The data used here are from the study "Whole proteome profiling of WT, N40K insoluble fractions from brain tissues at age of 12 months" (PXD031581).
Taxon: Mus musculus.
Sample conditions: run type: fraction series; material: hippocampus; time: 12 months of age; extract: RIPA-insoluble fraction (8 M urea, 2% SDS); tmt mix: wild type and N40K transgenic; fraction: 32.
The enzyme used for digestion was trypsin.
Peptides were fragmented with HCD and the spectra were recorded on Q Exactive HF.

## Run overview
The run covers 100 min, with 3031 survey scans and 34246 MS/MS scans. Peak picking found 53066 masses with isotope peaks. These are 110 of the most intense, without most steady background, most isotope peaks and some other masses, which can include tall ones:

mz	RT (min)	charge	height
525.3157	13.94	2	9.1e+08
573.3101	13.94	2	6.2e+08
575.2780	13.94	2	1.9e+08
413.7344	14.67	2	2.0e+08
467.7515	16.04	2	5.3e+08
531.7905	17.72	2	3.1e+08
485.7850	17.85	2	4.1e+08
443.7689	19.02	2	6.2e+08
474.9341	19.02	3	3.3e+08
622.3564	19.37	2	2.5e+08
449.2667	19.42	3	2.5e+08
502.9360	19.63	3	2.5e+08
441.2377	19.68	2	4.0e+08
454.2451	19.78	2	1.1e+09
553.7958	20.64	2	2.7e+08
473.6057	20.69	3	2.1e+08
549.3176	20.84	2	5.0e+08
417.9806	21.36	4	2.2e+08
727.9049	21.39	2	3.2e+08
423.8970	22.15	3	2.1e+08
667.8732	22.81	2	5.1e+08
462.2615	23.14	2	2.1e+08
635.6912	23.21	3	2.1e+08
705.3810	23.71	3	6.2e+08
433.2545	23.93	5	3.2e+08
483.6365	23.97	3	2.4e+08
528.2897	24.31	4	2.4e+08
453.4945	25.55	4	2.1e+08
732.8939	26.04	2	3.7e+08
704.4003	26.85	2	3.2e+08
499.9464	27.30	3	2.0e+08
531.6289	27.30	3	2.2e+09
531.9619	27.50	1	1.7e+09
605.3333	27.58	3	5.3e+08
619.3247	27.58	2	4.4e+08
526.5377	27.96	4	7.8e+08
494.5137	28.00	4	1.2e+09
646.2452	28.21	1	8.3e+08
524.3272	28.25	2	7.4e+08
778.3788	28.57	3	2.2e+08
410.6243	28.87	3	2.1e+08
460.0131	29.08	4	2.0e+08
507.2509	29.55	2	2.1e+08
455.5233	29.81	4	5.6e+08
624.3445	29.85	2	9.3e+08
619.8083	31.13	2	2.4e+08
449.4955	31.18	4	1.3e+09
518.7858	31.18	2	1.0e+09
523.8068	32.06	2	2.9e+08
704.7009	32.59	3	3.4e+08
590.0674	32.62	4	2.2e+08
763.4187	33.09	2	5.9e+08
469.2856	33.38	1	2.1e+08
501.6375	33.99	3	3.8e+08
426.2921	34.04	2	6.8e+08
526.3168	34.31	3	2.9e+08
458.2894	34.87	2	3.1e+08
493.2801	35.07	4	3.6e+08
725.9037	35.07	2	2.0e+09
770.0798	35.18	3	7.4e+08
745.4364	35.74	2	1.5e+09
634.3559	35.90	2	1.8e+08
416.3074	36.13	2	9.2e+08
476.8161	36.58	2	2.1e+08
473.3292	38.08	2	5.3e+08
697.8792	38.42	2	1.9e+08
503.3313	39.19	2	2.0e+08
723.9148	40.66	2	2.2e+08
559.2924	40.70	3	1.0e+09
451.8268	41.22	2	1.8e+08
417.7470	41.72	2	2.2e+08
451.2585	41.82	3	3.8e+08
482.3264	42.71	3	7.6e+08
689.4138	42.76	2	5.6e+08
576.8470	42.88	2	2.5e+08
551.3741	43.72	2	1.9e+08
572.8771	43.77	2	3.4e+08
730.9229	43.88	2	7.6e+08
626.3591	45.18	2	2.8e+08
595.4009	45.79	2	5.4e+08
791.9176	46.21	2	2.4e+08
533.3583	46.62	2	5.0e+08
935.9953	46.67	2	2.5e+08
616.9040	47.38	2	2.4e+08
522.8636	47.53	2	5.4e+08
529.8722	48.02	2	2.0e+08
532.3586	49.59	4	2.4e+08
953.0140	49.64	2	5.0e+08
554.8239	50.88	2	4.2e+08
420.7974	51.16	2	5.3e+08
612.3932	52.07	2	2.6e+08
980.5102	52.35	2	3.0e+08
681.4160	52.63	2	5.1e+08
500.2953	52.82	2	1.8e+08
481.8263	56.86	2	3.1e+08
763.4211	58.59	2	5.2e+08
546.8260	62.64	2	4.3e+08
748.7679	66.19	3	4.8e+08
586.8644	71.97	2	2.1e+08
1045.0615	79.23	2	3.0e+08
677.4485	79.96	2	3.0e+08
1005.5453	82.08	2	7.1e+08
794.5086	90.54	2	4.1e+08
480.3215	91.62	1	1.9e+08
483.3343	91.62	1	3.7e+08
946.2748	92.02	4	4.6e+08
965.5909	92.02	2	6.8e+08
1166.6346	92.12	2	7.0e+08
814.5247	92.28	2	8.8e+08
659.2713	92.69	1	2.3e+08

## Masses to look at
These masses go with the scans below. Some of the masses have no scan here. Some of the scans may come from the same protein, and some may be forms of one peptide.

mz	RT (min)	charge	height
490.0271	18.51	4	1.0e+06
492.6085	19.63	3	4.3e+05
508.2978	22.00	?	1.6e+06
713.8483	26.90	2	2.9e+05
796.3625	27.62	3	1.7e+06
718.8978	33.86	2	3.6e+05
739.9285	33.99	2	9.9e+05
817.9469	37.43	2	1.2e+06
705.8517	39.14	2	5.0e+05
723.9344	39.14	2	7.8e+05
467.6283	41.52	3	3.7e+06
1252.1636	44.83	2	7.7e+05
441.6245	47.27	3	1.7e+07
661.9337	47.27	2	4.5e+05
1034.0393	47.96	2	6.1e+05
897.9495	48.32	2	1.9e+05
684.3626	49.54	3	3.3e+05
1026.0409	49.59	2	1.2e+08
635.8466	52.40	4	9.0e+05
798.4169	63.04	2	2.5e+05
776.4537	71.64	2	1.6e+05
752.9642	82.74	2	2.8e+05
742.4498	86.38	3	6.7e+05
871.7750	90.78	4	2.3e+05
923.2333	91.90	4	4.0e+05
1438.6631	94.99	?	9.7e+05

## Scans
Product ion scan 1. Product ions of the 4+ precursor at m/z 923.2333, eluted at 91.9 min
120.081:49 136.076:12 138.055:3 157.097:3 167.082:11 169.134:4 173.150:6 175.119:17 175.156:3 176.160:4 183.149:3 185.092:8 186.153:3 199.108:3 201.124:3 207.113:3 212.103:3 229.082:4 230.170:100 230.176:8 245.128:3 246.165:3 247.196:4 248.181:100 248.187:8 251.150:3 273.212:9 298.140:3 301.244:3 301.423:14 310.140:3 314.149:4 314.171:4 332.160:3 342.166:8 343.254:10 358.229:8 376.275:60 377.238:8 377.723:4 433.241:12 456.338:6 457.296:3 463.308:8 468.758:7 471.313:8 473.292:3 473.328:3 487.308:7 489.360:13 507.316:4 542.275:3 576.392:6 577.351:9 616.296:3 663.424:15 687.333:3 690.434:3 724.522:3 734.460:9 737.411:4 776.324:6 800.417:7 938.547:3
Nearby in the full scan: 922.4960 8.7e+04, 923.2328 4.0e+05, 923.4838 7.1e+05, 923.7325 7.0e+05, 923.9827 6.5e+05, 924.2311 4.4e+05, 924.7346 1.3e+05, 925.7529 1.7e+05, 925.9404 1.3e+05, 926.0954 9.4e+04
Call: [TMT6plex]-QLHEQAM[Oxidation]QFGQLLTHLDTTQQMMASSLK[TMT6plex] (0.75); else [TMT6plex]-QLHEQAMQFGQLLTHLDTTQQM[Oxidation]MASSLK[TMT6plex] (0.10); else [TMT6plex]-QLHEQAMQFGQLLTHLDTTQQMM[Oxidation]ASSLK[TMT6plex] (0.05)
From: Dynactin subunit 2 (Dctn2, Q99KJ8)
Marked peaks (first sequence):
120.081 49 F immonium
136.076 12 none
138.055 3 none
157.097 3 none
167.082 11 none
169.134 4 none
173.150 6 none
175.119 17 none
175.156 3 none
176.160 4 none
183.149 3 none
185.092 8 none
186.153 3 none
199.108 3 none
201.124 3 none
207.113 3 none
212.103 3 none
229.082 4 none
230.170 100 whole tag
230.176 8 none
245.128 3 none
246.165 3 none
247.196 4 none
248.181 100 none
248.187 8 none
251.150 3 none
273.212 9 none
298.140 3 none
301.244 3 none
301.423 14 none
310.140 3 none
314.149 4 none
314.171 4 none
332.160 3 none
342.166 8 none
343.254 10 none
358.229 8 b1
376.275 60 y1
377.238 8 none
377.723 4 none
433.241 12 b5^2+
456.338 6 none
457.296 3 none
463.308 8 none
468.758 7 b6^2+
471.313 8 b2
473.292 3 none
473.328 3 none
487.308 7 none
489.360 13 y2
507.316 4 none
542.275 3 b7^2+
576.392 6 y3
577.351 9 none
616.296 3 none
663.424 15 y4
687.333 3 none
690.434 3 none
724.522 3 none
734.460 9 y5
737.411 4 b4
776.324 6 none
800.417 7 none
938.547 3 none

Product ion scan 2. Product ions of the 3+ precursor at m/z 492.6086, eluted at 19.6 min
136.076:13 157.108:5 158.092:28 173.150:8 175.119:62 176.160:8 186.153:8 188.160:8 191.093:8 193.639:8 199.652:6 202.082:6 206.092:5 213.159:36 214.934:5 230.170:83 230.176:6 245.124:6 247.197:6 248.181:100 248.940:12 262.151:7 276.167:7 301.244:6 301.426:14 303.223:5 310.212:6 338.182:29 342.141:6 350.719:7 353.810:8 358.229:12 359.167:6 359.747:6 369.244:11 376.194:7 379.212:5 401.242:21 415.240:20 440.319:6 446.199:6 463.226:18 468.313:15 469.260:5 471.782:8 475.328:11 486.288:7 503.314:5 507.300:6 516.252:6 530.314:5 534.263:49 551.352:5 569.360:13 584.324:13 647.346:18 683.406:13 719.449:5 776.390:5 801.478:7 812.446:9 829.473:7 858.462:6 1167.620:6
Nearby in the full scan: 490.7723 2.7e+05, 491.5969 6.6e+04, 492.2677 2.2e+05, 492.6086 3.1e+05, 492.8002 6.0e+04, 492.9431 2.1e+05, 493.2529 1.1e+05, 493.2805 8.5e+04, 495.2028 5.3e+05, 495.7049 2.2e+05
Call: [TMT6plex]-RVTNEIASNSR (0.99)
From: DNA repair endonuclease XPF (Ercc4, Q9QZD4)
Marked peaks:
136.076 13 none
157.108 5 y1-H2O
158.092 28 y1-NH3
173.150 8 none
175.119 62 y1
176.160 8 none
186.153 8 none
188.160 8 none
191.093 8 none
193.639 8 b1^2+
199.652 6 none
202.082 6 none
206.092 5 none
213.159 36 none
214.934 5 none
230.170 83 whole tag
230.176 6 none
245.124 6 y2-NH3
247.197 6 none
248.181 100 none
248.940 12 none
262.151 7 y2
276.167 7 none
301.244 6 none
301.426 14 none
303.223 5 none
310.212 6 none
338.182 29 none
342.141 6 none
350.719 7 b4^2+
353.810 8 none
358.229 12 none
359.167 6 y3-NH3
359.747 6 none
369.244 11 none
376.194 7 y3
379.212 5 none
401.242 21 none
415.240 20 b5^2+
440.319 6 none
446.199 6 y4-NH3
463.226 18 y4
468.313 15 b2-NH3
469.260 5 none
471.782 8 b6^2+
475.328 11 none
486.288 7 none
503.314 5 none
507.300 6 b7^2+
516.252 6 y5-H2O
530.314 5 none
534.263 49 y5
551.352 5 none
569.360 13 b3-NH3
584.324 13 none
647.346 18 y6
683.406 13 b4-NH3
719.449 5 none
776.390 5 y7
801.478 7 a5
812.446 9 b5-NH3
829.473 7 b5
858.462 6 none
1167.620 6 none

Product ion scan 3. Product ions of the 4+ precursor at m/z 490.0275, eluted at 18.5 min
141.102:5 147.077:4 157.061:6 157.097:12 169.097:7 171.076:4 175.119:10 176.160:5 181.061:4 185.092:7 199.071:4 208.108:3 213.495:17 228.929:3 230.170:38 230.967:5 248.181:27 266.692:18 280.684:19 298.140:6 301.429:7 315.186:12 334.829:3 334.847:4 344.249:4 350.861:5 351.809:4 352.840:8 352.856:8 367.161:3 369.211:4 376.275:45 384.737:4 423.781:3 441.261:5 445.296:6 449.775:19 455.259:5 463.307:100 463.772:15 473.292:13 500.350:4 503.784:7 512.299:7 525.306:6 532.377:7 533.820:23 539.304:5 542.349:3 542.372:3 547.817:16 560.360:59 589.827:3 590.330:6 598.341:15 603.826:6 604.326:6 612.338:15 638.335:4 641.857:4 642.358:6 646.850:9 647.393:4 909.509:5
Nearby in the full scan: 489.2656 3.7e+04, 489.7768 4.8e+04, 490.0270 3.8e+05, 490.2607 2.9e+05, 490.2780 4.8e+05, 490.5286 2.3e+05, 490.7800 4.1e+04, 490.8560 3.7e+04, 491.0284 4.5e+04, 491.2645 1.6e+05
Call: [TMT6plex]-RRPESAPAESSPSK[TMT6plex] (0.99)
From: Son of sevenless homolog 1 (Sos1, Q62245)
Marked peaks:
141.102 5 internal AP-CO
147.077 4 none
157.061 6 none
157.097 12 internal SP-CO
169.097 7 internal AP
171.076 4 none
175.119 10 none
176.160 5 none
181.061 4 none
185.092 7 internal SP
199.071 4 none
208.108 3 none
213.495 17 none
228.929 3 none
230.170 38 whole tag
230.967 5 none
248.181 27 none
266.692 18 none
280.684 19 y3^2+
298.140 6 internal PAE
301.429 7 none
315.186 12 none
334.829 3 none
334.847 4 none
344.249 4 none
350.861 5 none
351.809 4 none
352.840 8 none
352.856 8 none
367.161 3 none
369.211 4 none
376.275 45 y1
384.737 4 b4^2+
423.781 3 none
441.261 5 none
445.296 6 y2-H2O
449.775 19 none
455.259 5 b6-NH3^2+
463.307 100 y2
463.772 15 b6^2+
473.292 13 none
500.350 4 none
503.784 7 b7-NH3^2+
512.299 7 b7^2+
525.306 6 none
532.377 7 none
533.820 23 none
539.304 5 b8-NH3^2+
542.349 3 y3-H2O
542.372 3 b2
547.817 16 b8^2+
560.360 59 y3
589.827 3 none
590.330 6 none
598.341 15 none
603.826 6 b9-NH3^2+
604.326 6 b9-NH3^2+ 13C
612.338 15 b9^2+
638.335 4 none
641.857 4 none
642.358 6 none
646.850 9 b10-H2O^2+
647.393 4 y4
909.509 5 b6-NH3

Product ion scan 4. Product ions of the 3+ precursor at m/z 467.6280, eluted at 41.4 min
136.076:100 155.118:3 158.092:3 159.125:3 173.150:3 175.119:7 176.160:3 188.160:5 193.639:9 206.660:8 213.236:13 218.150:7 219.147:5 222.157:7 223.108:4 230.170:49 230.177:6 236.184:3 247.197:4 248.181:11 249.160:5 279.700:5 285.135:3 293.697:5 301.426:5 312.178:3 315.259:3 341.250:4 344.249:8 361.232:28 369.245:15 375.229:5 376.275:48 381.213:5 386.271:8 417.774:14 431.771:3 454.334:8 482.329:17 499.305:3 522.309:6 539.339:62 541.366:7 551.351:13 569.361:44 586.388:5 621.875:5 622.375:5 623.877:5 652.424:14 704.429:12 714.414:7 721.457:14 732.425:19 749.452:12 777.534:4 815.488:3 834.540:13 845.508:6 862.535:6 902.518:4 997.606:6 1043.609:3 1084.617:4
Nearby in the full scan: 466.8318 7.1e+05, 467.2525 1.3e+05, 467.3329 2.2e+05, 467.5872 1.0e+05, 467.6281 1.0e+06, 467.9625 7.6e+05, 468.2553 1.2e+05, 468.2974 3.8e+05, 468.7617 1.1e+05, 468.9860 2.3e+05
Call: [TMT6plex]-RISYLYK[TMT6plex] (0.99)
From: Large ribosomal subunit protein mL51 (Mrpl51, Q9CPY1)
Marked peaks:
136.076 100 Y immonium
155.118 3 none
158.092 3 none
159.125 3 none
173.150 3 none
175.119 7 none
176.160 3 none
188.160 5 none
193.639 9 b1^2+
206.660 8 none
213.236 13 none
218.150 7 none
219.147 5 none
222.157 7 none
223.108 4 none
230.170 49 whole tag
230.177 6 none
236.184 3 none
247.197 4 none
248.181 11 none
249.160 5 none
279.700 5 none
285.135 3 none
293.697 5 b3^2+
301.426 5 none
312.178 3 none
315.259 3 none
341.250 4 none
344.249 8 none
361.232 28 none
369.245 15 none
375.229 5 b4^2+
376.275 48 y1
381.213 5 none
386.271 8 b1
417.774 14 none
431.771 3 b5^2+
454.334 8 none
482.329 17 b2-NH3
499.305 3 none
522.309 6 y2-NH3
539.339 62 y2
541.366 7 none
551.351 13 none
569.361 44 b3-NH3
586.388 5 b3
621.875 5 none
622.375 5 none
623.877 5 none
652.424 14 y3
704.429 12 none
714.414 7 none
721.457 14 a4
732.425 19 b4-NH3
749.452 12 b4
777.534 4 none
815.488 3 y4
834.540 13 a5
845.508 6 b5-NH3
862.535 6 b5
902.518 4 y5
997.606 6 none
1043.609 3 none
1084.617 4 none

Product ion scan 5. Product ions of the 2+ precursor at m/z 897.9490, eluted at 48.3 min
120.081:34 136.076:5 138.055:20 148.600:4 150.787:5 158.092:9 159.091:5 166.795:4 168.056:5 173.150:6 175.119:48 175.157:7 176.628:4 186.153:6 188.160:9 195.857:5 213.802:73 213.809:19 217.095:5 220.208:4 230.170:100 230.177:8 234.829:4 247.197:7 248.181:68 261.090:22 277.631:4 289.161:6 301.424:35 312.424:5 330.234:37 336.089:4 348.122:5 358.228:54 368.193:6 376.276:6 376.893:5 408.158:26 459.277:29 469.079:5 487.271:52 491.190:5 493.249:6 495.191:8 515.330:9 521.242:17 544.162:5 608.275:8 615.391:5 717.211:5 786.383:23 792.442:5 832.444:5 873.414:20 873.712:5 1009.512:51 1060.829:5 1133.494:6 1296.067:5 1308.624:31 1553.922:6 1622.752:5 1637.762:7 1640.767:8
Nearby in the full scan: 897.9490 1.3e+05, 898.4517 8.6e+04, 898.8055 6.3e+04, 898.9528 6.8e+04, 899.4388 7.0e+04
Call: [TMT6plex]-QEPSDSPM[Dioxidation]FIINR (0.90)
From: Desmoglein-1-alpha (Dsg1a, Q61495) (or a close relative)
Marked peaks:
120.081 34 F immonium
136.076 5 none
138.055 20 none
148.600 4 none
150.787 5 none
158.092 9 y1-NH3
159.091 5 none
166.795 4 none
168.056 5 none
173.150 6 none
175.119 48 y1
175.157 7 none
176.628 4 none
186.153 6 none
188.160 9 none
195.857 5 none
213.802 73 none
213.809 19 none
217.095 5 none
220.208 4 none
230.170 100 whole tag
230.177 8 none
234.829 4 none
247.197 7 none
248.181 68 none
261.090 22 internal PM[Dioxidation]
277.631 4 none
289.161 6 y2
301.424 35 none
312.424 5 none
330.234 37 a1
336.089 4 none
348.122 5 internal SPM[Dioxidation]
358.228 54 b1
368.193 6 none
376.276 6 none
376.893 5 none
408.158 26 internal PM[Dioxidation]F
459.277 29 a2
469.079 5 none
487.271 52 b2
491.190 5 none
493.249 6 none
495.191 8 internal SPM[Dioxidation]F
515.330 9 y4
521.242 17 internal PM[Dioxidation]FI
544.162 5 none
608.275 8 none
615.391 5 none
717.211 5 none
786.383 23 b5
792.442 5 none
832.444 5 none
873.414 20 b6
873.712 5 none
1009.512 51 y8
1060.829 5 none
1133.494 6 b8
1296.067 5 none
1308.624 31 y11
1553.922 6 none
1622.752 5 none
1637.762 7 none
1640.767 8 none

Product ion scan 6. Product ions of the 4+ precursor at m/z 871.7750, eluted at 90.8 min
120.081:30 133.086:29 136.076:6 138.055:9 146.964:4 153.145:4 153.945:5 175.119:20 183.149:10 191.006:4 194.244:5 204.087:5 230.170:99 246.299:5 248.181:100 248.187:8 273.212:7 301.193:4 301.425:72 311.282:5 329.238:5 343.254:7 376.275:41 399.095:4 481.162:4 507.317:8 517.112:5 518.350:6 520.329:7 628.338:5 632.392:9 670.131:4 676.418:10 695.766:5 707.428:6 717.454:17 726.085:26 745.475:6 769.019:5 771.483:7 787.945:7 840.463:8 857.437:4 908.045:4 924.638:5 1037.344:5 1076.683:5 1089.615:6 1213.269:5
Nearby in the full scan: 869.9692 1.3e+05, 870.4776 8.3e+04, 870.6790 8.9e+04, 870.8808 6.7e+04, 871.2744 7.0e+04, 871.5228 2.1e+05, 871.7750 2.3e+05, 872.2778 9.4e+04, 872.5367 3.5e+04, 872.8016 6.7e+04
Call: not identified

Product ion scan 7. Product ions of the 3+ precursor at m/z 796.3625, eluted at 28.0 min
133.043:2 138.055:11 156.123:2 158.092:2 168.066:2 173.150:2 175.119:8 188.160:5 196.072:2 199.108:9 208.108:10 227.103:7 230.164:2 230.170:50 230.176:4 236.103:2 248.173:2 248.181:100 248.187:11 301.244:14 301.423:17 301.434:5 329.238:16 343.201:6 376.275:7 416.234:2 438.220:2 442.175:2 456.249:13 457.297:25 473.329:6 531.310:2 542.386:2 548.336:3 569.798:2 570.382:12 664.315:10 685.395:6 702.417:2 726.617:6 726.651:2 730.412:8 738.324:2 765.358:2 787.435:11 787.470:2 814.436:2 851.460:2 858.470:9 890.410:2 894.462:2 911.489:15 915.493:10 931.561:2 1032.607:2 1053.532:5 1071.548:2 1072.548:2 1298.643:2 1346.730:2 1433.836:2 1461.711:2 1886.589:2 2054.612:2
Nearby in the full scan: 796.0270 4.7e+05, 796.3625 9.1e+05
Call: no peptide assigned

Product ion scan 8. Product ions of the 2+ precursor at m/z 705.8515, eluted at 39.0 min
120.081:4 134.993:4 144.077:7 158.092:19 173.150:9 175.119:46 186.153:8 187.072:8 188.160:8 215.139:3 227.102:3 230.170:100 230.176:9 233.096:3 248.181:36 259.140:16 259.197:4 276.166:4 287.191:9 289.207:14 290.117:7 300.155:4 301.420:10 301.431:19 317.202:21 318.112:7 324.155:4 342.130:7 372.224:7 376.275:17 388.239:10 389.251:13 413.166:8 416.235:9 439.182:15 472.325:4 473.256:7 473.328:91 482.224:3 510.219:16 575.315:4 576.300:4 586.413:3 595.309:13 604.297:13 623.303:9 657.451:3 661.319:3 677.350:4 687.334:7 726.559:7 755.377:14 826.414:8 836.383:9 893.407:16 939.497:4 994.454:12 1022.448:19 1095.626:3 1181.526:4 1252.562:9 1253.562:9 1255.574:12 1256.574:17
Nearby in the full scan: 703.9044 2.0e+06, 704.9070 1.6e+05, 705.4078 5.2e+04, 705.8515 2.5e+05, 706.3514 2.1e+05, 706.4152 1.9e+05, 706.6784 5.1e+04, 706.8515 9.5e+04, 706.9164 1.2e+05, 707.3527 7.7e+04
Call: [TMT6plex]-GEGMTMGELTR (0.99)
From: Modulator of apoptosis 1 (Moap1, Q9ERH6)
Marked peaks:
120.081 4 none
134.993 4 none
144.077 7 none
158.092 19 y1-NH3
173.150 9 none
175.119 46 y1
186.153 8 none
187.072 8 none
188.160 8 none
215.139 3 none
227.102 3 none
230.170 100 whole tag
230.176 9 none
233.096 3 none
248.181 36 none
259.140 16 y2-NH3
259.197 4 a1
276.166 4 y2
287.191 9 b1
289.207 14 none
290.117 7 internal GMT
300.155 4 internal GEL
301.420 10 none
301.431 19 none
317.202 21 none
318.112 7 internal EGM
324.155 4 none
342.130 7 none
372.224 7 y3-NH3
376.275 17 none
388.239 10 a2
389.251 13 y3
413.166 8 none
416.235 9 b2
439.182 15 none
472.325 4 none
473.256 7 b3
473.328 91 none
482.224 3 none
510.219 16 none
575.315 4 y5
576.300 4 a4
586.413 3 none
595.309 13 none
604.297 13 b4
623.303 9 none
657.451 3 none
661.319 3 none
677.350 4 none
687.334 7 b5-H2O
726.559 7 none
755.377 14 none
826.414 8 none
836.383 9 b6
893.407 16 b7
939.497 4 none
994.454 12 a8
1022.448 19 b8
1095.626 3 none
1181.526 4 none
1252.562 9 none
1253.562 9 none
1255.574 12 none
1256.574 17 none
Further peaks fit a co-eluting peptide: [TMT6plex]-SPPEDAIPK[TMT6plex]/2 at m/z 706.42, with 376.275 = y1 | 473.328 = y2 | 586.413 = y3 | 657.451 = y4 | 755.377 = b5 | 826.414 = b6 | 939.497 = b7 | 1095.626 = y8

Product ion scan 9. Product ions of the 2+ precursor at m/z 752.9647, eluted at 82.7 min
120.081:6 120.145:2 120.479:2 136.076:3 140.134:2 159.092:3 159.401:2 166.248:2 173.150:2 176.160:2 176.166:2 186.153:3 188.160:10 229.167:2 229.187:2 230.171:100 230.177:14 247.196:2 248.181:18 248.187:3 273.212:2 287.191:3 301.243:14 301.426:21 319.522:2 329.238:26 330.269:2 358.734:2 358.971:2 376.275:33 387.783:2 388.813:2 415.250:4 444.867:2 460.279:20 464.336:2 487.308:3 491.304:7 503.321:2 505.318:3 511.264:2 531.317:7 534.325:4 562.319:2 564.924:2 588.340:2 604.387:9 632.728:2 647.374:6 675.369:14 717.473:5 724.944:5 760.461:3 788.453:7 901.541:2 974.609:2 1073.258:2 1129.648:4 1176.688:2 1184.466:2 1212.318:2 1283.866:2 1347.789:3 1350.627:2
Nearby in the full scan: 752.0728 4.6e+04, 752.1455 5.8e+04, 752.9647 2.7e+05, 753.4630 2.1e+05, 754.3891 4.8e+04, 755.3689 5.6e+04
Call: [TMT6plex]-VMAGSLLLDK[TMT6plex] (0.99)
From: Cytoplasmic FMR1-interacting protein 1 (Cyfip1, Q7TMB8)
Marked peaks:
120.081 6 none
120.145 2 none
120.479 2 none
136.076 3 none
140.134 2 none
159.092 3 none
159.401 2 none
166.248 2 none
173.150 2 none
176.160 2 none
176.166 2 none
186.153 3 none
188.160 10 none
229.167 2 none
229.187 2 none
230.171 100 whole tag
230.177 14 none
247.196 2 none
248.181 18 none
248.187 3 none
273.212 2 none
287.191 3 none
301.243 14 a1
301.426 21 none
319.522 2 none
329.238 26 b1
330.269 2 none
358.734 2 none
358.971 2 none
376.275 33 y1
387.783 2 none
388.813 2 none
415.250 4 none
444.867 2 none
460.279 20 b2
464.336 2 none
487.308 3 none
491.304 7 y2
503.321 2 a3
505.318 3 none
511.264 2 none
531.317 7 b3
534.325 4 none
562.319 2 none
564.924 2 none
588.340 2 b4
604.387 9 y3
632.728 2 none
647.374 6 a5
675.369 14 b5
717.473 5 y4
724.944 5 none
760.461 3 a6
788.453 7 b6
901.541 2 b7
974.609 2 y7
1073.258 2 none
1129.648 4 b9
1176.688 2 y9
1184.466 2 none
1212.318 2 none
1283.866 2 none
1347.789 3 none
1350.627 2 none

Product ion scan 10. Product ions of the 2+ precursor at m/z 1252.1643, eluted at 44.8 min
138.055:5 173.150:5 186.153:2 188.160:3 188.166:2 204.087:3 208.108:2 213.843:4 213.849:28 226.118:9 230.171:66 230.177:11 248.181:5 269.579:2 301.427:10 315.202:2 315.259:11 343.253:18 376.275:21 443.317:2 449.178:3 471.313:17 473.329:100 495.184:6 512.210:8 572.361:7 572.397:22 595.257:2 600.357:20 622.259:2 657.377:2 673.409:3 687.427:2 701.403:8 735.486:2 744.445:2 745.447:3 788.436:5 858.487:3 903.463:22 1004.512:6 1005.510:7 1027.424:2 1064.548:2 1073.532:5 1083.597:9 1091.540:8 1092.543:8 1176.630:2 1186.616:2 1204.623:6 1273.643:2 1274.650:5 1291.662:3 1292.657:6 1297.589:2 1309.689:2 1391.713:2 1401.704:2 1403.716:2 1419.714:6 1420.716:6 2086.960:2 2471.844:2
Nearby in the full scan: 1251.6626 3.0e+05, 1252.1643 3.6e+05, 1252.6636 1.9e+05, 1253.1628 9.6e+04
Call: [TMT6plex]-LQETSDTSLSQPQNGDVPK[TMT6plex] picked at isotope +1 (0.99)
From: ATP-dependent RNA helicase DDX18 (Ddx18, Q8K363)
Marked peaks:
138.055 5 none
173.150 5 none
186.153 2 none
188.160 3 none
188.166 2 none
204.087 3 none
208.108 2 none
213.843 4 none
213.849 28 none
226.118 9 internal QP
230.171 66 whole tag
230.177 11 none
248.181 5 none
269.579 2 none
301.427 10 none
315.202 2 none
315.259 11 a1
343.253 18 b1
376.275 21 y1
443.317 2 a2
449.178 3 none
471.313 17 b2
473.329 100 y2
495.184 6 none
512.210 8 internal PQNGD
572.361 7 a3
572.397 22 y3
595.257 2 none
600.357 20 b3
622.259 2 none
657.377 2 none
673.409 3 a4
687.427 2 y4
701.403 8 b4
735.486 2 none
744.445 2 y5
745.447 3 y5 13C
788.436 5 b5
858.487 3 y6
903.463 22 b6
1004.512 6 b7
1005.510 7 b7 13C
1027.424 2 none
1064.548 2 none
1073.532 5 b8-H2O
1083.597 9 y8
1091.540 8 b8
1092.543 8 b8 13C
1176.630 2 a9
1186.616 2 b9-H2O
1204.623 6 b9
1273.643 2 b10-H2O
1274.650 5 b10-H2O 13C
1291.662 3 b10
1292.657 6 b10 13C
1297.589 2 none
1309.689 2 none
1391.713 2 a11
1401.704 2 b11-H2O
1403.716 2 none
1419.714 6 b11
1420.716 6 b11 13C
2086.960 2 none
2471.844 2 none

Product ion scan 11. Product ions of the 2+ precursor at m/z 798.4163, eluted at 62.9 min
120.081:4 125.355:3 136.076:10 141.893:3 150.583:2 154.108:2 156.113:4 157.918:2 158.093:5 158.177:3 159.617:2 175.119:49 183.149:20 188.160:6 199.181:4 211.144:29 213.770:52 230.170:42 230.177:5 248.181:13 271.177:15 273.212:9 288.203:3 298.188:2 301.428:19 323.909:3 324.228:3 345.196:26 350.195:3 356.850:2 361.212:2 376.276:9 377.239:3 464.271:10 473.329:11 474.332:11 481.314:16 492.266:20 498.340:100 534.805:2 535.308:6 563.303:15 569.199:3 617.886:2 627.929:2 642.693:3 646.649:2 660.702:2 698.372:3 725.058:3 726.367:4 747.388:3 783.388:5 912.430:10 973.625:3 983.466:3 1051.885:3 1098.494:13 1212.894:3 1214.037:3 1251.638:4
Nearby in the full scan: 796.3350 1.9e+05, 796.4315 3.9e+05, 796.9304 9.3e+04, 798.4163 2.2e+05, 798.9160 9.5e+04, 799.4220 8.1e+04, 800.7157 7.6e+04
Call: [TMT6plex]-DFAYGEADPLIR (0.99)
From: Tubulin--tyrosine ligase-like protein 12 (Ttll12, Q3UDE2)
Marked peaks:
120.081 4 F immonium
125.355 3 none
136.076 10 Y immonium
141.893 3 none
150.583 2 none
154.108 2 none
156.113 4 none
157.918 2 none
158.093 5 y1-NH3
158.177 3 none
159.617 2 none
175.119 49 y1
183.149 20 internal PL-CO
188.160 6 none
199.181 4 none
211.144 29 internal PL
213.770 52 none
230.170 42 whole tag
230.177 5 none
248.181 13 none
271.177 15 y2-NH3
273.212 9 none
288.203 3 y2
298.188 2 none
301.428 19 none
323.909 3 none
324.228 3 internal PLI
345.196 26 b1
350.195 3 none
356.850 2 none
361.212 2 none
376.276 9 none
377.239 3 none
464.271 10 a2
473.329 11 none
474.332 11 none
481.314 16 y4-NH3
492.266 20 b2
498.340 100 y4
534.805 2 none
535.308 6 a3
563.303 15 b3
569.199 3 none
617.886 2 none
627.929 2 none
642.693 3 none
646.649 2 none
660.702 2 none
698.372 3 a4
725.058 3 none
726.367 4 b4
747.388 3 none
783.388 5 b5
912.430 10 b6
973.625 3 none
983.466 3 b7
1051.885 3 none
1098.494 13 b8
1212.894 3 none
1214.037 3 none
1251.638 4 y11

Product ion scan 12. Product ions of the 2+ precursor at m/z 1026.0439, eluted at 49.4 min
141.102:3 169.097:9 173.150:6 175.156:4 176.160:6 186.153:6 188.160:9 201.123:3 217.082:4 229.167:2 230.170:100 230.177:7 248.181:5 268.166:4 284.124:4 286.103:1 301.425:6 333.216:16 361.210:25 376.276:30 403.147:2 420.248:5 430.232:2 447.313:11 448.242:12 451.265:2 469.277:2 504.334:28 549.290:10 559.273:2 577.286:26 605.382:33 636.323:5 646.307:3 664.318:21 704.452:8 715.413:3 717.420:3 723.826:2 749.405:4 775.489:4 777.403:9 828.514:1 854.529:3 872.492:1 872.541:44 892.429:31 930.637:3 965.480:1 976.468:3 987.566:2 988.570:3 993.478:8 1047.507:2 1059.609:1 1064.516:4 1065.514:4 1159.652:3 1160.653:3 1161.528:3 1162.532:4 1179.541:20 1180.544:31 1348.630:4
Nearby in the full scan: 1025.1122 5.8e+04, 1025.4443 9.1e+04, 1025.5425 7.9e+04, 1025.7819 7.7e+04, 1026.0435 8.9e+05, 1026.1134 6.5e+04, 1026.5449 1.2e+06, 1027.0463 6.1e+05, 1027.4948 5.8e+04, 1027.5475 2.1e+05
Call: [TMT6plex]-MSESLDTADPAVTGAK[TMT6plex] (0.99)
From: Ras-related protein Rab-3A (Rab3a, P63011)
Marked peaks:
141.102 3 internal PA-CO
169.097 9 internal PA
173.150 6 none
175.156 4 none
176.160 6 none
186.153 6 none
188.160 9 none
201.123 3 internal SL
217.082 4 internal SE
229.167 2 none
230.170 100 whole tag
230.177 7 none
248.181 5 none
268.166 4 internal PAV
284.124 4 internal ADP
286.103 1 none
301.425 6 none
333.216 16 a1
361.210 25 b1
376.276 30 y1
403.147 2 internal DTAD
420.248 5 a2
430.232 2 b2-H2O
447.313 11 y2
448.242 12 b2
451.265 2 none
469.277 2 none
504.334 28 y3
549.290 10 a3
559.273 2 b3-H2O
577.286 26 b3
605.382 33 y4
636.323 5 a4
646.307 3 b4-H2O
664.318 21 b4
704.452 8 y5
715.413 3 none
717.420 3 none
723.826 2 none
749.405 4 a5
775.489 4 y6
777.403 9 b5
828.514 1 none
854.529 3 y7-H2O
872.492 1 none
872.541 44 y7
892.429 31 b6
930.637 3 none
965.480 1 a7
976.468 3 none
987.566 2 y8
988.570 3 none
993.478 8 b7
1047.507 2 none
1059.609 1 none
1064.516 4 b8
1065.514 4 b8 13C
1159.652 3 y10
1160.653 3 y10 13C
1161.528 3 b9-H2O
1162.532 4 none
1179.541 20 b9
1180.544 31 none
1348.630 4 none

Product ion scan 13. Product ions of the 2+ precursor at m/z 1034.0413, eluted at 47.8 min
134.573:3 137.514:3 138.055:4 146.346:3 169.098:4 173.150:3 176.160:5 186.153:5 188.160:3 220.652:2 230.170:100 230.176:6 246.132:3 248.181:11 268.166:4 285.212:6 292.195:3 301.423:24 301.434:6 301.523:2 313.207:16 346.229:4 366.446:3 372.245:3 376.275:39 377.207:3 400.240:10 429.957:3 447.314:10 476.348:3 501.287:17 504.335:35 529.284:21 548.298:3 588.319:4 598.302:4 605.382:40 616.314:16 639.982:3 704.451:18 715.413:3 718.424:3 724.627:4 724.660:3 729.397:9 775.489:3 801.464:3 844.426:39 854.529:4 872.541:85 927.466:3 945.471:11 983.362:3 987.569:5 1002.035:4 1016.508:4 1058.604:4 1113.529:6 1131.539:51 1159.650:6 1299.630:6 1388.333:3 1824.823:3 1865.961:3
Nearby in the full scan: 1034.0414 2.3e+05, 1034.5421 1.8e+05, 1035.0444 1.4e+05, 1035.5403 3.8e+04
Against scan 12, this peptide measures about 15.99 Da heavier. The peaks in common include that scan's y2, y3, y4, y5, y6, y7, y8 and y10. Shifted by that mass: scan 12's b1 to 377.207.
Call: [TMT6plex]-M[Oxidation]SESLDTADPAVTGAK[TMT6plex] (0.99)
From: Ras-related protein Rab-3A (Rab3a, P63011)
Marked peaks:
134.573 3 none
137.514 3 none
138.055 4 none
146.346 3 none
169.098 4 none
173.150 3 none
176.160 5 none
186.153 5 none
188.160 3 none
220.652 2 none
230.170 100 whole tag
230.176 6 none
246.132 3 none
248.181 11 none
268.166 4 internal PAV
285.212 6 none
292.195 3 none
301.423 24 none
301.434 6 none
301.523 2 none
313.207 16 none
346.229 4 none
366.446 3 none
372.245 3 none
376.275 39 y1
377.207 3 b1
400.240 10 b2-CH4SO
429.957 3 none
447.314 10 y2
476.348 3 none
501.287 17 none
504.335 35 y3
529.284 21 b3-CH4SO
548.298 3 none
588.319 4 none
598.302 4 none
605.382 40 y4
616.314 16 b4-CH4SO
639.982 3 none
704.451 18 y5
715.413 3 none
718.424 3 none
724.627 4 none
724.660 3 none
729.397 9 b5-CH4SO
775.489 3 y6
801.464 3 none
844.426 39 b6-CH4SO
854.529 4 y7-H2O
872.541 85 y7
927.466 3 none
945.471 11 b7-CH4SO
983.362 3 none
987.569 5 y8
1002.035 4 parent-CH4SO^2+
1016.508 4 b8-CH4SO
1058.604 4 y9
1113.529 6 none
1131.539 51 b9-CH4SO
1159.650 6 y10
1299.630 6 b11-CH4SO
1388.333 3 none
1824.823 3 none
1865.961 3 none

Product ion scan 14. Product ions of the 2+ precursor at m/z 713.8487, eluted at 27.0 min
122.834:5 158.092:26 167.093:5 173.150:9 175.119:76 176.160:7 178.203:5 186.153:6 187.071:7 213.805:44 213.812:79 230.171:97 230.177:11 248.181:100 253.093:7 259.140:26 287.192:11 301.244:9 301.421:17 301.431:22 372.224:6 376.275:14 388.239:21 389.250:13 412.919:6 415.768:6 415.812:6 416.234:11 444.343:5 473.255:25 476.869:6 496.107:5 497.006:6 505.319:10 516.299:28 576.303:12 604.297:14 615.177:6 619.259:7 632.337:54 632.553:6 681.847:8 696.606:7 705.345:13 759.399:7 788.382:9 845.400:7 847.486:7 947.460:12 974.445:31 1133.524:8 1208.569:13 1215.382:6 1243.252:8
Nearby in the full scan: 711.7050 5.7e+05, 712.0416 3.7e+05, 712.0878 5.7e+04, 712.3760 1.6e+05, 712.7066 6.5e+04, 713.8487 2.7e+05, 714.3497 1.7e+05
Relative to scan 8, this peptide measures about 15.99 Da heavier. Recurring here: that scan's b1, b2, b3, b4, y1 and y3.
Call: [TMT6plex]-GEGMTM[Oxidation]GELTR (0.99)
From: Modulator of apoptosis 1 (Moap1, Q9ERH6)
Marked peaks:
122.834 5 none
158.092 26 y1-NH3
167.093 5 none
173.150 9 none
175.119 76 y1
176.160 7 none
178.203 5 none
186.153 6 none
187.071 7 none
213.805 44 none
213.812 79 none
230.171 97 whole tag
230.177 11 none
248.181 100 none
253.093 7 none
259.140 26 y2-NH3
287.192 11 b1
301.244 9 none
301.421 17 none
301.431 22 none
372.224 6 y3-NH3
376.275 14 none
388.239 21 a2
389.250 13 y3
412.919 6 none
415.768 6 none
415.812 6 none
416.234 11 b2
444.343 5 none
473.255 25 b3
476.869 6 none
496.107 5 none
497.006 6 none
505.319 10 none
516.299 28 none
576.303 12 a4
604.297 14 b4
615.177 6 none
619.259 7 none
632.337 54 none
632.553 6 none
681.847 8 parent-CH4SO^2+
696.606 7 none
705.345 13 b5
759.399 7 y7-CH4SO
788.382 9 b6-CH4SO
845.400 7 b7-CH4SO
847.486 7 none
947.460 12 y9-CH4SO
974.445 31 b8-CH4SO
1133.524 8 b9-H2O
1208.569 13 none
1215.382 6 none
1243.252 8 none

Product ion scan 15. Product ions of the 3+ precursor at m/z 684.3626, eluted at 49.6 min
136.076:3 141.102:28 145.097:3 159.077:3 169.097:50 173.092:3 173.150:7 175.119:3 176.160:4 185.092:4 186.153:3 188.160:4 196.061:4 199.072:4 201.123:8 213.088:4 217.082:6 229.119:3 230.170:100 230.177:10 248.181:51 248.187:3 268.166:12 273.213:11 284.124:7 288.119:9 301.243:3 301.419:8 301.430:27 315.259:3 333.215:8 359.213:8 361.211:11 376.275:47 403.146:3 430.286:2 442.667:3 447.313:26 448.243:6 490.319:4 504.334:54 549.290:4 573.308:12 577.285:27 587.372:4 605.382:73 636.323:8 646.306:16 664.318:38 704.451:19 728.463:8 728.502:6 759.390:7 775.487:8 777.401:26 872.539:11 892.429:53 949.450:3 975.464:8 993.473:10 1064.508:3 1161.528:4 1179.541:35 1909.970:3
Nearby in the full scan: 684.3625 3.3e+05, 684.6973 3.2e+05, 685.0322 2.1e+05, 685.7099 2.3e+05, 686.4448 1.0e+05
The same neutral mass as scan 12, in a different charge state and at about the same time. Recurring here: scan 12's b9, y1, y2, y3, y4, y5, y6 and y7.
Call: [TMT6plex]-MSESLDTADPAVTGAK[TMT6plex] (0.99)
From: Ras-related protein Rab-3A (Rab3a, P63011)
Marked peaks:
136.076 3 none
141.102 28 internal PA-CO
145.097 3 internal TA-CO
159.077 3 internal TG
169.097 50 internal PA
173.092 3 internal TA
173.150 7 none
175.119 3 none
176.160 4 none
185.092 4 internal DP-CO
186.153 3 none
188.160 4 none
196.061 4 none
199.072 4 internal SE-H2O
201.123 8 internal SL
213.088 4 internal DP
217.082 6 internal SE
229.119 3 internal LD
230.170 100 whole tag
230.177 10 none
248.181 51 none
248.187 3 none
268.166 12 internal PAV
273.213 11 none
284.124 7 internal ADP
288.119 9 internal DTA
301.243 3 none
301.419 8 none
301.430 27 none
315.259 3 none
333.215 8 a1
359.213 8 none
361.211 11 b1
376.275 47 y1
403.146 3 internal DTAD
430.286 2 y2-NH3
442.667 3 none
447.313 26 y2
448.243 6 b2
490.319 4 none
504.334 54 y3
549.290 4 a3
573.308 12 none
577.285 27 b3
587.372 4 y4-H2O
605.382 73 y4
636.323 8 a4
646.306 16 b4-H2O
664.318 38 b4
704.451 19 y5
728.463 8 none
728.502 6 none
759.390 7 b5-H2O
775.487 8 y6
777.401 26 b5
872.539 11 y7
892.429 53 b6
949.450 3 none
975.464 8 b7-H2O
993.473 10 b7
1064.508 3 b8
1161.528 4 b9-H2O
1179.541 35 b9
1909.970 3 none

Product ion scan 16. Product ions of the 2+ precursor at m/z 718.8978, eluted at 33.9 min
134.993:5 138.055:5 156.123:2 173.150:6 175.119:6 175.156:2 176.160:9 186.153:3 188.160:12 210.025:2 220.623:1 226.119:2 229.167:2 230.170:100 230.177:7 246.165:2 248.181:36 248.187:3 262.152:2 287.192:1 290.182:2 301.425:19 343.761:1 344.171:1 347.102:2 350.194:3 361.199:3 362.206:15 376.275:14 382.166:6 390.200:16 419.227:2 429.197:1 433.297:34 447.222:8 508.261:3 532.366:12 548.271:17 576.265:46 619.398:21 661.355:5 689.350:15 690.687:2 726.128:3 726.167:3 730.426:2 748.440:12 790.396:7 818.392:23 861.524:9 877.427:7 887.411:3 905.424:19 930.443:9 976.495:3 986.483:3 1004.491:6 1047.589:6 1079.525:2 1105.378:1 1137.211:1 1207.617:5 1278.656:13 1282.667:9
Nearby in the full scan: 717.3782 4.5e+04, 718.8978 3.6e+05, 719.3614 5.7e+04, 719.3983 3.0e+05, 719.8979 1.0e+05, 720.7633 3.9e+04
Call: [TMT6plex]-C[Carbamidomethyl]GEIESVGK[TMT6plex] (0.99)
From: Importin-13 (Ipo13, Q8K0C1)
Marked peaks:
134.993 5 none
138.055 5 none
156.123 2 none
173.150 6 none
175.119 6 none
175.156 2 none
176.160 9 none
186.153 3 none
188.160 12 none
210.025 2 none
220.623 1 none
226.119 2 none
229.167 2 none
230.170 100 whole tag
230.177 7 none
246.165 2 none
248.181 36 none
248.187 3 none
262.152 2 none
287.192 1 none
290.182 2 none
301.425 19 none
343.761 1 none
344.171 1 none
347.102 2 none
350.194 3 none
361.199 3 none
362.206 15 a1
376.275 14 y1
382.166 6 none
390.200 16 b1
419.227 2 a2
429.197 1 internal GEIE
433.297 34 y2
447.222 8 b2
508.261 3 none
532.366 12 y3
548.271 17 a3
576.265 46 b3
619.398 21 y4
661.355 5 a4
689.350 15 b4
690.687 2 none
726.128 3 none
726.167 3 none
730.426 2 y5-H2O
748.440 12 y5
790.396 7 a5
818.392 23 b5
861.524 9 y6
877.427 7 a6
887.411 3 b6-H2O
905.424 19 b6
930.443 9 none
976.495 3 a7
986.483 3 b7-H2O
1004.491 6 b7
1047.589 6 y8
1079.525 2 none
1105.378 1 none
1137.211 1 none
1207.617 5 none
1278.656 13 none
1282.667 9 none

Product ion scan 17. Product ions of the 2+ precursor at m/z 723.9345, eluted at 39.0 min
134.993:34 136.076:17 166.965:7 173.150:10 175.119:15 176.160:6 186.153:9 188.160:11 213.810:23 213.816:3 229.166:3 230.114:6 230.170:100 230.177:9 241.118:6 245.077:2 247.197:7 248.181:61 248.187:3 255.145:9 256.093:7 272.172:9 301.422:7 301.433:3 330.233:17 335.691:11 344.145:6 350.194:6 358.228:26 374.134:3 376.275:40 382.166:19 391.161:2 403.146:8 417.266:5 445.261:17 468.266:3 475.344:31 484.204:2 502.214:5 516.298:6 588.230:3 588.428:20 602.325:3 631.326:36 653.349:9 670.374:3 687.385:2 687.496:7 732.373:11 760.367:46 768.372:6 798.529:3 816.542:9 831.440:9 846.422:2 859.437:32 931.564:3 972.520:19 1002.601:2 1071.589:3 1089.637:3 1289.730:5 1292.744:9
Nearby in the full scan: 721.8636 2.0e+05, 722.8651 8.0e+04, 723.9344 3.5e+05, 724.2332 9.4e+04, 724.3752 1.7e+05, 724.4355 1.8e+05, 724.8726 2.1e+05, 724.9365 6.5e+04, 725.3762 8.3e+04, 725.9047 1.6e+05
Call: [TMT6plex]-QSADEVIVK[TMT6plex] (0.99)
From: Ubiquitin carboxyl-terminal hydrolase 19 (Usp19, Q3UJD6)
Marked peaks:
134.993 34 none
136.076 17 none
166.965 7 none
173.150 10 none
175.119 15 none
176.160 6 none
186.153 9 none
188.160 11 none
213.810 23 none
213.816 3 none
229.166 3 none
230.114 6 none
230.170 100 whole tag
230.177 9 none
241.118 6 none
245.077 2 none
247.197 7 none
248.181 61 none
248.187 3 none
255.145 9 none
256.093 7 none
272.172 9 none
301.422 7 none
301.433 3 none
330.233 17 a1
335.691 11 none
344.145 6 internal DEV
350.194 6 none
358.228 26 b1
374.134 3 none
376.275 40 y1
382.166 19 none
391.161 2 none
403.146 8 internal SADE
417.266 5 a2
445.261 17 b2
468.266 3 none
475.344 31 y2
484.204 2 none
502.214 5 none
516.298 6 b3
588.230 3 none
588.428 20 y3
602.325 3 none
631.326 36 b4
653.349 9 none
670.374 3 none
687.385 2 none
687.496 7 y4
732.373 11 a5
760.367 46 b5
768.372 6 none
798.529 3 y5-H2O
816.542 9 y5
831.440 9 a6
846.422 2 none
859.437 32 b6
931.564 3 y6
972.520 19 b7
1002.601 2 y7
1071.589 3 b8
1089.637 3 y8
1289.730 5 none
1292.744 9 none

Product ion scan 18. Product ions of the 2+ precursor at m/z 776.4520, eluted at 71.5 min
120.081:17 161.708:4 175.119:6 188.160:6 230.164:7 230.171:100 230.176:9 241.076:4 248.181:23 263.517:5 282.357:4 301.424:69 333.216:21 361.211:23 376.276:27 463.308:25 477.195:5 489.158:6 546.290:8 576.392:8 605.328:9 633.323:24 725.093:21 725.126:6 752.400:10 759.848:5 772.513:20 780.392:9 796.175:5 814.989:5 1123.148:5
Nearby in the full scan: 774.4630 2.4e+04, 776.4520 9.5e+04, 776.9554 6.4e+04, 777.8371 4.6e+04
Call: [TMT6plex]-MANSFPVLSK[TMT6plex] (0.99)
From: Pre-mRNA-splicing factor CWC25 homolog (Cwc25, Q9DBF7)
Marked peaks:
120.081 17 F immonium
161.708 4 none
175.119 6 none
188.160 6 none
230.164 7 none
230.171 100 whole tag
230.176 9 none
241.076 4 none
248.181 23 none
263.517 5 none
282.357 4 none
301.424 69 none
333.216 21 a1
361.211 23 b1
376.276 27 y1
463.308 25 y2
477.195 5 none
489.158 6 none
546.290 8 b3
576.392 8 y3
605.328 9 a4
633.323 24 b4
725.093 21 none
725.126 6 none
752.400 10 a5
759.848 5 none
772.513 20 y5
780.392 9 b5
796.175 5 none
814.989 5 none
1123.148 5 none

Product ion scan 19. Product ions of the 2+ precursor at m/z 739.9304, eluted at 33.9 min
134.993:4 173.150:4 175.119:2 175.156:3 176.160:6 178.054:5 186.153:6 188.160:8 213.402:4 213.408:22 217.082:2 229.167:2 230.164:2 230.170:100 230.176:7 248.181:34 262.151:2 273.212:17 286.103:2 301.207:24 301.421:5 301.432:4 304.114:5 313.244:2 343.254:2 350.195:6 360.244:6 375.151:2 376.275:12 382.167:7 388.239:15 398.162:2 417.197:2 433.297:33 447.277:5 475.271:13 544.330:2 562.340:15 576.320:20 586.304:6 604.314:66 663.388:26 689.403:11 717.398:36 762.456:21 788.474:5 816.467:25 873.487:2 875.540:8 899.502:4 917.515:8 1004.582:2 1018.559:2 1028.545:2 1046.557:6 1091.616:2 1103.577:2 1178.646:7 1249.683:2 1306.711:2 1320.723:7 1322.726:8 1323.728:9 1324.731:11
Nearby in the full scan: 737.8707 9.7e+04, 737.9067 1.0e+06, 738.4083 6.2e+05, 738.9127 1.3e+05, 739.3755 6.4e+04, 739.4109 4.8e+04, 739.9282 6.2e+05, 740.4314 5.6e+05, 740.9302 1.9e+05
Call: [TMT6plex]-ASSEIVTEGK[TMT6plex] (0.99)
From: Sentrin-specific protease 7 (Senp7, Q8BUH8)
Marked peaks:
134.993 4 none
173.150 4 none
175.119 2 none
175.156 3 none
176.160 6 none
178.054 5 none
186.153 6 none
188.160 8 none
213.402 4 none
213.408 22 none
217.082 2 internal SE
229.167 2 none
230.164 2 none
230.170 100 whole tag
230.176 7 none
248.181 34 none
262.151 2 none
273.212 17 a1
286.103 2 internal SSE-H2O
301.207 24 b1
301.421 5 none
301.432 4 none
304.114 5 internal SSE
313.244 2 none
343.254 2 none
350.195 6 none
360.244 6 a2
375.151 2 none
376.275 12 y1
382.167 7 none
388.239 15 b2
398.162 2 none
417.197 2 internal SSEI
433.297 33 y2
447.277 5 a3
475.271 13 b3
544.330 2 y3-H2O
562.340 15 y3
576.320 20 a4
586.304 6 b4-H2O
604.314 66 b4
663.388 26 y4
689.403 11 a5
717.398 36 b5
762.456 21 y5
788.474 5 a6
816.467 25 b6
873.487 2 none
875.540 8 y6
899.502 4 b7-H2O
917.515 8 b7
1004.582 2 y7
1018.559 2 a8
1028.545 2 b8-H2O
1046.557 6 b8
1091.616 2 y8
1103.577 2 b9
1178.646 7 y9
1249.683 2 none
1306.711 2 none
1320.723 7 none
1322.726 8 none
1323.728 9 none
1324.731 11 none

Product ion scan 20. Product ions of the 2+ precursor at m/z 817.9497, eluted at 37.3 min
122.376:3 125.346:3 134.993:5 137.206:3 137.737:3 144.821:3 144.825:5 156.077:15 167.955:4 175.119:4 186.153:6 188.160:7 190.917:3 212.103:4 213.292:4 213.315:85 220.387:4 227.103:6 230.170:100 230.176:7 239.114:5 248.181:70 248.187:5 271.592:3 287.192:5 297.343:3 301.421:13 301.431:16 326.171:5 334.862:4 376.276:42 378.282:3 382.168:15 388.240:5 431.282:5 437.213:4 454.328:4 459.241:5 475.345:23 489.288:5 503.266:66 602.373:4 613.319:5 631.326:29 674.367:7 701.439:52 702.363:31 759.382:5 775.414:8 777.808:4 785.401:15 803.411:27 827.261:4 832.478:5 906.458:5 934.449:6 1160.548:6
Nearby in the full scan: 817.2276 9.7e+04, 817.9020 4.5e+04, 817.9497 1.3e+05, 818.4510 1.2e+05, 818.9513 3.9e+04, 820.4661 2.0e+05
Call: [TMT6plex]-GTDQATMPEVK[TMT6plex] (0.99)
From: Multivesicular body subunit 12B (Mvb12b, Q6KAU4)
Marked peaks:
122.376 3 none
125.346 3 none
134.993 5 none
137.206 3 none
137.737 3 none
144.821 3 none
144.825 5 none
156.077 15 none
167.955 4 none
175.119 4 none
186.153 6 none
188.160 7 none
190.917 3 none
212.103 4 none
213.292 4 none
213.315 85 none
220.387 4 none
227.103 6 none
230.170 100 whole tag
230.176 7 none
239.114 5 none
248.181 70 none
248.187 5 none
271.592 3 none
287.192 5 b1
297.343 3 none
301.421 13 none
301.431 16 none
326.171 5 internal PEV
334.862 4 none
376.276 42 y1
378.282 3 none
382.168 15 none
388.240 5 b2
431.282 5 none
437.213 4 none
454.328 4 none
459.241 5 none
475.345 23 y2
489.288 5 none
503.266 66 b3
602.373 4 none
613.319 5 b4-H2O
631.326 29 b4
674.367 7 a5
701.439 52 y4
702.363 31 b5
759.382 5 none
775.414 8 a6
777.808 4 none
785.401 15 b6-H2O
803.411 27 b6
827.261 4 none
832.478 5 y5
906.458 5 a7
934.449 6 b7
1160.548 6 b9

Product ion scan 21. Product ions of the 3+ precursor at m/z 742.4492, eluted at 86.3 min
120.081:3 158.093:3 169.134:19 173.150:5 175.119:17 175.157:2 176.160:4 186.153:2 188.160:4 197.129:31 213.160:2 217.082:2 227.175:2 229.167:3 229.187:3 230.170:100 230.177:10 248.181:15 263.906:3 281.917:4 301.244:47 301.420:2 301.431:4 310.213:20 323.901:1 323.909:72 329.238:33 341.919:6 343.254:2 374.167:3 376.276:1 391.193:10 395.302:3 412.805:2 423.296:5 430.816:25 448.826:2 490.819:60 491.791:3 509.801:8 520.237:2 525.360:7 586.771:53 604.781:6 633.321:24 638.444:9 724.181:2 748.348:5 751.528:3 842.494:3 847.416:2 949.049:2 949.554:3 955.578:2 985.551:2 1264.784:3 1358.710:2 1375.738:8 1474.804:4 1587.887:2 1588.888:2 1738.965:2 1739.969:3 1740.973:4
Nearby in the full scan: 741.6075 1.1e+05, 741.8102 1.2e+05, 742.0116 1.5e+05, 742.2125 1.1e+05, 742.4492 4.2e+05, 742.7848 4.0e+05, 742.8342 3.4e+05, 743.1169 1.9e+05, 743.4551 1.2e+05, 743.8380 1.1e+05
Call: [TMT6plex]-VPVILVGNK[TMT6plex]VDLESER (0.99)
From: Ras-related protein Rap-2a (Rap2a, Q80ZJ1)
Marked peaks:
120.081 3 none
158.093 3 y1-NH3
169.134 19 none
173.150 5 none
175.119 17 y1
175.157 2 none
176.160 4 none
186.153 2 none
188.160 4 none
197.129 31 none
213.160 2 none
217.082 2 none
227.175 2 none
229.167 3 none
229.187 3 none
230.170 100 whole tag
230.177 10 none
248.181 15 none
263.906 3 none
281.917 4 none
301.244 47 a1
301.420 2 none
301.431 4 none
310.213 20 internal PVI
323.901 1 none
323.909 72 none
329.238 33 b1
341.919 6 none
343.254 2 none
374.167 3 y3-NH3
376.276 1 none
391.193 10 y3
395.302 3 none
412.805 2 none
423.296 5 internal PVIL
430.816 25 none
448.826 2 none
490.819 60 none
491.791 3 none
509.801 8 none
520.237 2 y4
525.360 7 b3
586.771 53 none
604.781 6 none
633.321 24 y5
638.444 9 b4
724.181 2 none
748.348 5 y6
751.528 3 b5
842.494 3 none
847.416 2 y7
949.049 2 y15^2+
949.554 3 y15^2+ 13C
955.578 2 none
985.551 2 none
1264.784 3 none
1358.710 2 y10-NH3
1375.738 8 y10
1474.804 4 y11
1587.887 2 y12
1588.888 2 y12 13C
1738.965 2 none
1739.969 3 none
1740.973 4 none

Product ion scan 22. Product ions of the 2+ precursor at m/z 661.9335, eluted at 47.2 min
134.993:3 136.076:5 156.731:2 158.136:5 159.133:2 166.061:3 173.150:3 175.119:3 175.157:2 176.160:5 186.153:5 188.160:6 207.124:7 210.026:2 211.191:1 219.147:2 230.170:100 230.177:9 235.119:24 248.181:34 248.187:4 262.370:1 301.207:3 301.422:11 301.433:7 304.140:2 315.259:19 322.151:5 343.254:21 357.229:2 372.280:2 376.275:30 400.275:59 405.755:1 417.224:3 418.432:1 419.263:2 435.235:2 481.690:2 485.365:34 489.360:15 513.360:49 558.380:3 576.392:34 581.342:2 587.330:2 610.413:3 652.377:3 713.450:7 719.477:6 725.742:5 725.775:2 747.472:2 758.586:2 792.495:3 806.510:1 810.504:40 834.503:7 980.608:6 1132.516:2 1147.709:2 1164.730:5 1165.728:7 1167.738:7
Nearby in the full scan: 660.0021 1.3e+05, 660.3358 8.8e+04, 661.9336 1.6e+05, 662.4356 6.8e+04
Call: [TMT6plex]-IGLPHSIK[TMT6plex] (0.99)
From: RNA-binding protein 39 (Rbm39, Q8VH51)
Marked peaks:
134.993 3 none
136.076 5 none
156.731 2 none
158.136 5 none
159.133 2 none
166.061 3 none
173.150 3 none
175.119 3 none
175.157 2 none
176.160 5 none
186.153 5 none
188.160 6 none
207.124 7 internal PH-CO
210.026 2 none
211.191 1 none
219.147 2 none
230.170 100 whole tag
230.177 9 none
235.119 24 internal PH
248.181 34 none
248.187 4 none
262.370 1 none
301.207 3 none
301.422 11 none
301.433 7 none
304.140 2 internal PHS-H2O
315.259 19 a1
322.151 5 internal PHS
343.254 21 b1
357.229 2 y4^2+
372.280 2 a2
376.275 30 y1
400.275 59 b2
405.755 1 y5^2+
417.224 3 none
418.432 1 none
419.263 2 none
435.235 2 internal LPHS
481.690 2 none
485.365 34 a3
489.360 15 y2
513.360 49 b3
558.380 3 y3-H2O
576.392 34 y3
581.342 2 none
587.330 2 none
610.413 3 b4
652.377 3 none
713.450 7 y4
719.477 6 a5
725.742 5 none
725.775 2 none
747.472 2 b5
758.586 2 none
792.495 3 y5-H2O
806.510 1 a6
810.504 40 y5
834.503 7 b6
980.608 6 y7
1132.516 2 none
1147.709 2 none
1164.730 5 none
1165.728 7 none
1167.738 7 none

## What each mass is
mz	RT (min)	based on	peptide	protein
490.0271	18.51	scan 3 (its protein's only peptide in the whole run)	[TMT6plex]-RRPESAPAESSPSK[TMT6plex]	Sos1 (rests on one peptide)
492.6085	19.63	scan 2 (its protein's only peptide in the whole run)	[TMT6plex]-RVTNEIASNSR	Ercc4 (rests on one peptide)
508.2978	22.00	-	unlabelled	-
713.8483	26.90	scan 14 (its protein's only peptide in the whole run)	[TMT6plex]-GEGMTM[Oxidation]GELTR	Moap1 (rests on one peptide)
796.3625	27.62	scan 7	unlabelled	-
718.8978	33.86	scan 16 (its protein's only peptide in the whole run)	[TMT6plex]-C[Carbamidomethyl]GEIESVGK[TMT6plex]	Ipo13 (rests on one peptide)
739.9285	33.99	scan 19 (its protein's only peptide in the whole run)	[TMT6plex]-ASSEIVTEGK[TMT6plex]	Senp7 (rests on one peptide)
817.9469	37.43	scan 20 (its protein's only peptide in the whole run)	[TMT6plex]-GTDQATMPEVK[TMT6plex]	Mvb12b (rests on one peptide)
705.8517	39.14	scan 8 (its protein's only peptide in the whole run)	[TMT6plex]-GEGMTMGELTR	Moap1 (rests on one peptide)
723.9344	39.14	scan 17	[TMT6plex]-QSADEVIVK[TMT6plex]	Usp19
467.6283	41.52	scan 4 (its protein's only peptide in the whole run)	[TMT6plex]-RISYLYK[TMT6plex]	Mrpl51 (rests on one peptide)
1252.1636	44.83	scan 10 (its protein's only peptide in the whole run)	[TMT6plex]-LQETSDTSLSQPQNGDVPK[TMT6plex] picked at isotope +1	Ddx18 (rests on one peptide)
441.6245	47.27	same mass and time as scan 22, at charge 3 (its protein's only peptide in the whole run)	[TMT6plex]-IGLPHSIK[TMT6plex]	Rbm39 (rests on one peptide)
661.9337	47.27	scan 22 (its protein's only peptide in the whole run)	[TMT6plex]-IGLPHSIK[TMT6plex]	Rbm39 (rests on one peptide)
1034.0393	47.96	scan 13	[TMT6plex]-M[Oxidation]SESLDTADPAVTGAK[TMT6plex]	Rab3a
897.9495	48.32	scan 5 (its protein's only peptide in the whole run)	[TMT6plex]-QEPSDSPM[Dioxidation]FIINR	Dsg1a (or a close relative) (rests on one peptide)
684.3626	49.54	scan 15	[TMT6plex]-MSESLDTADPAVTGAK[TMT6plex]	Rab3a
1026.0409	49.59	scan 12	[TMT6plex]-MSESLDTADPAVTGAK[TMT6plex]	Rab3a
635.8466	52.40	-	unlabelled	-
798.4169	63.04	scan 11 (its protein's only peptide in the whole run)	[TMT6plex]-DFAYGEADPLIR	Ttll12 (rests on one peptide)
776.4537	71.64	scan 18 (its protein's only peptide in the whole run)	[TMT6plex]-MANSFPVLSK[TMT6plex]	Cwc25 (rests on one peptide)
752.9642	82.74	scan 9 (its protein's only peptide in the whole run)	[TMT6plex]-VMAGSLLLDK[TMT6plex]	Cyfip1 (rests on one peptide)
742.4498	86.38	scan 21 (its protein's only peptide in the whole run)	[TMT6plex]-VPVILVGNK[TMT6plex]VDLESER	Rap2a (rests on one peptide)
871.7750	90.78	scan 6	unlabelled	-
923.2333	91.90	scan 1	[TMT6plex]-QLHEQAM[Oxidation]QFGQLLTHLDTTQQMMASSLK[TMT6plex] (site uncertain)	Dctn2
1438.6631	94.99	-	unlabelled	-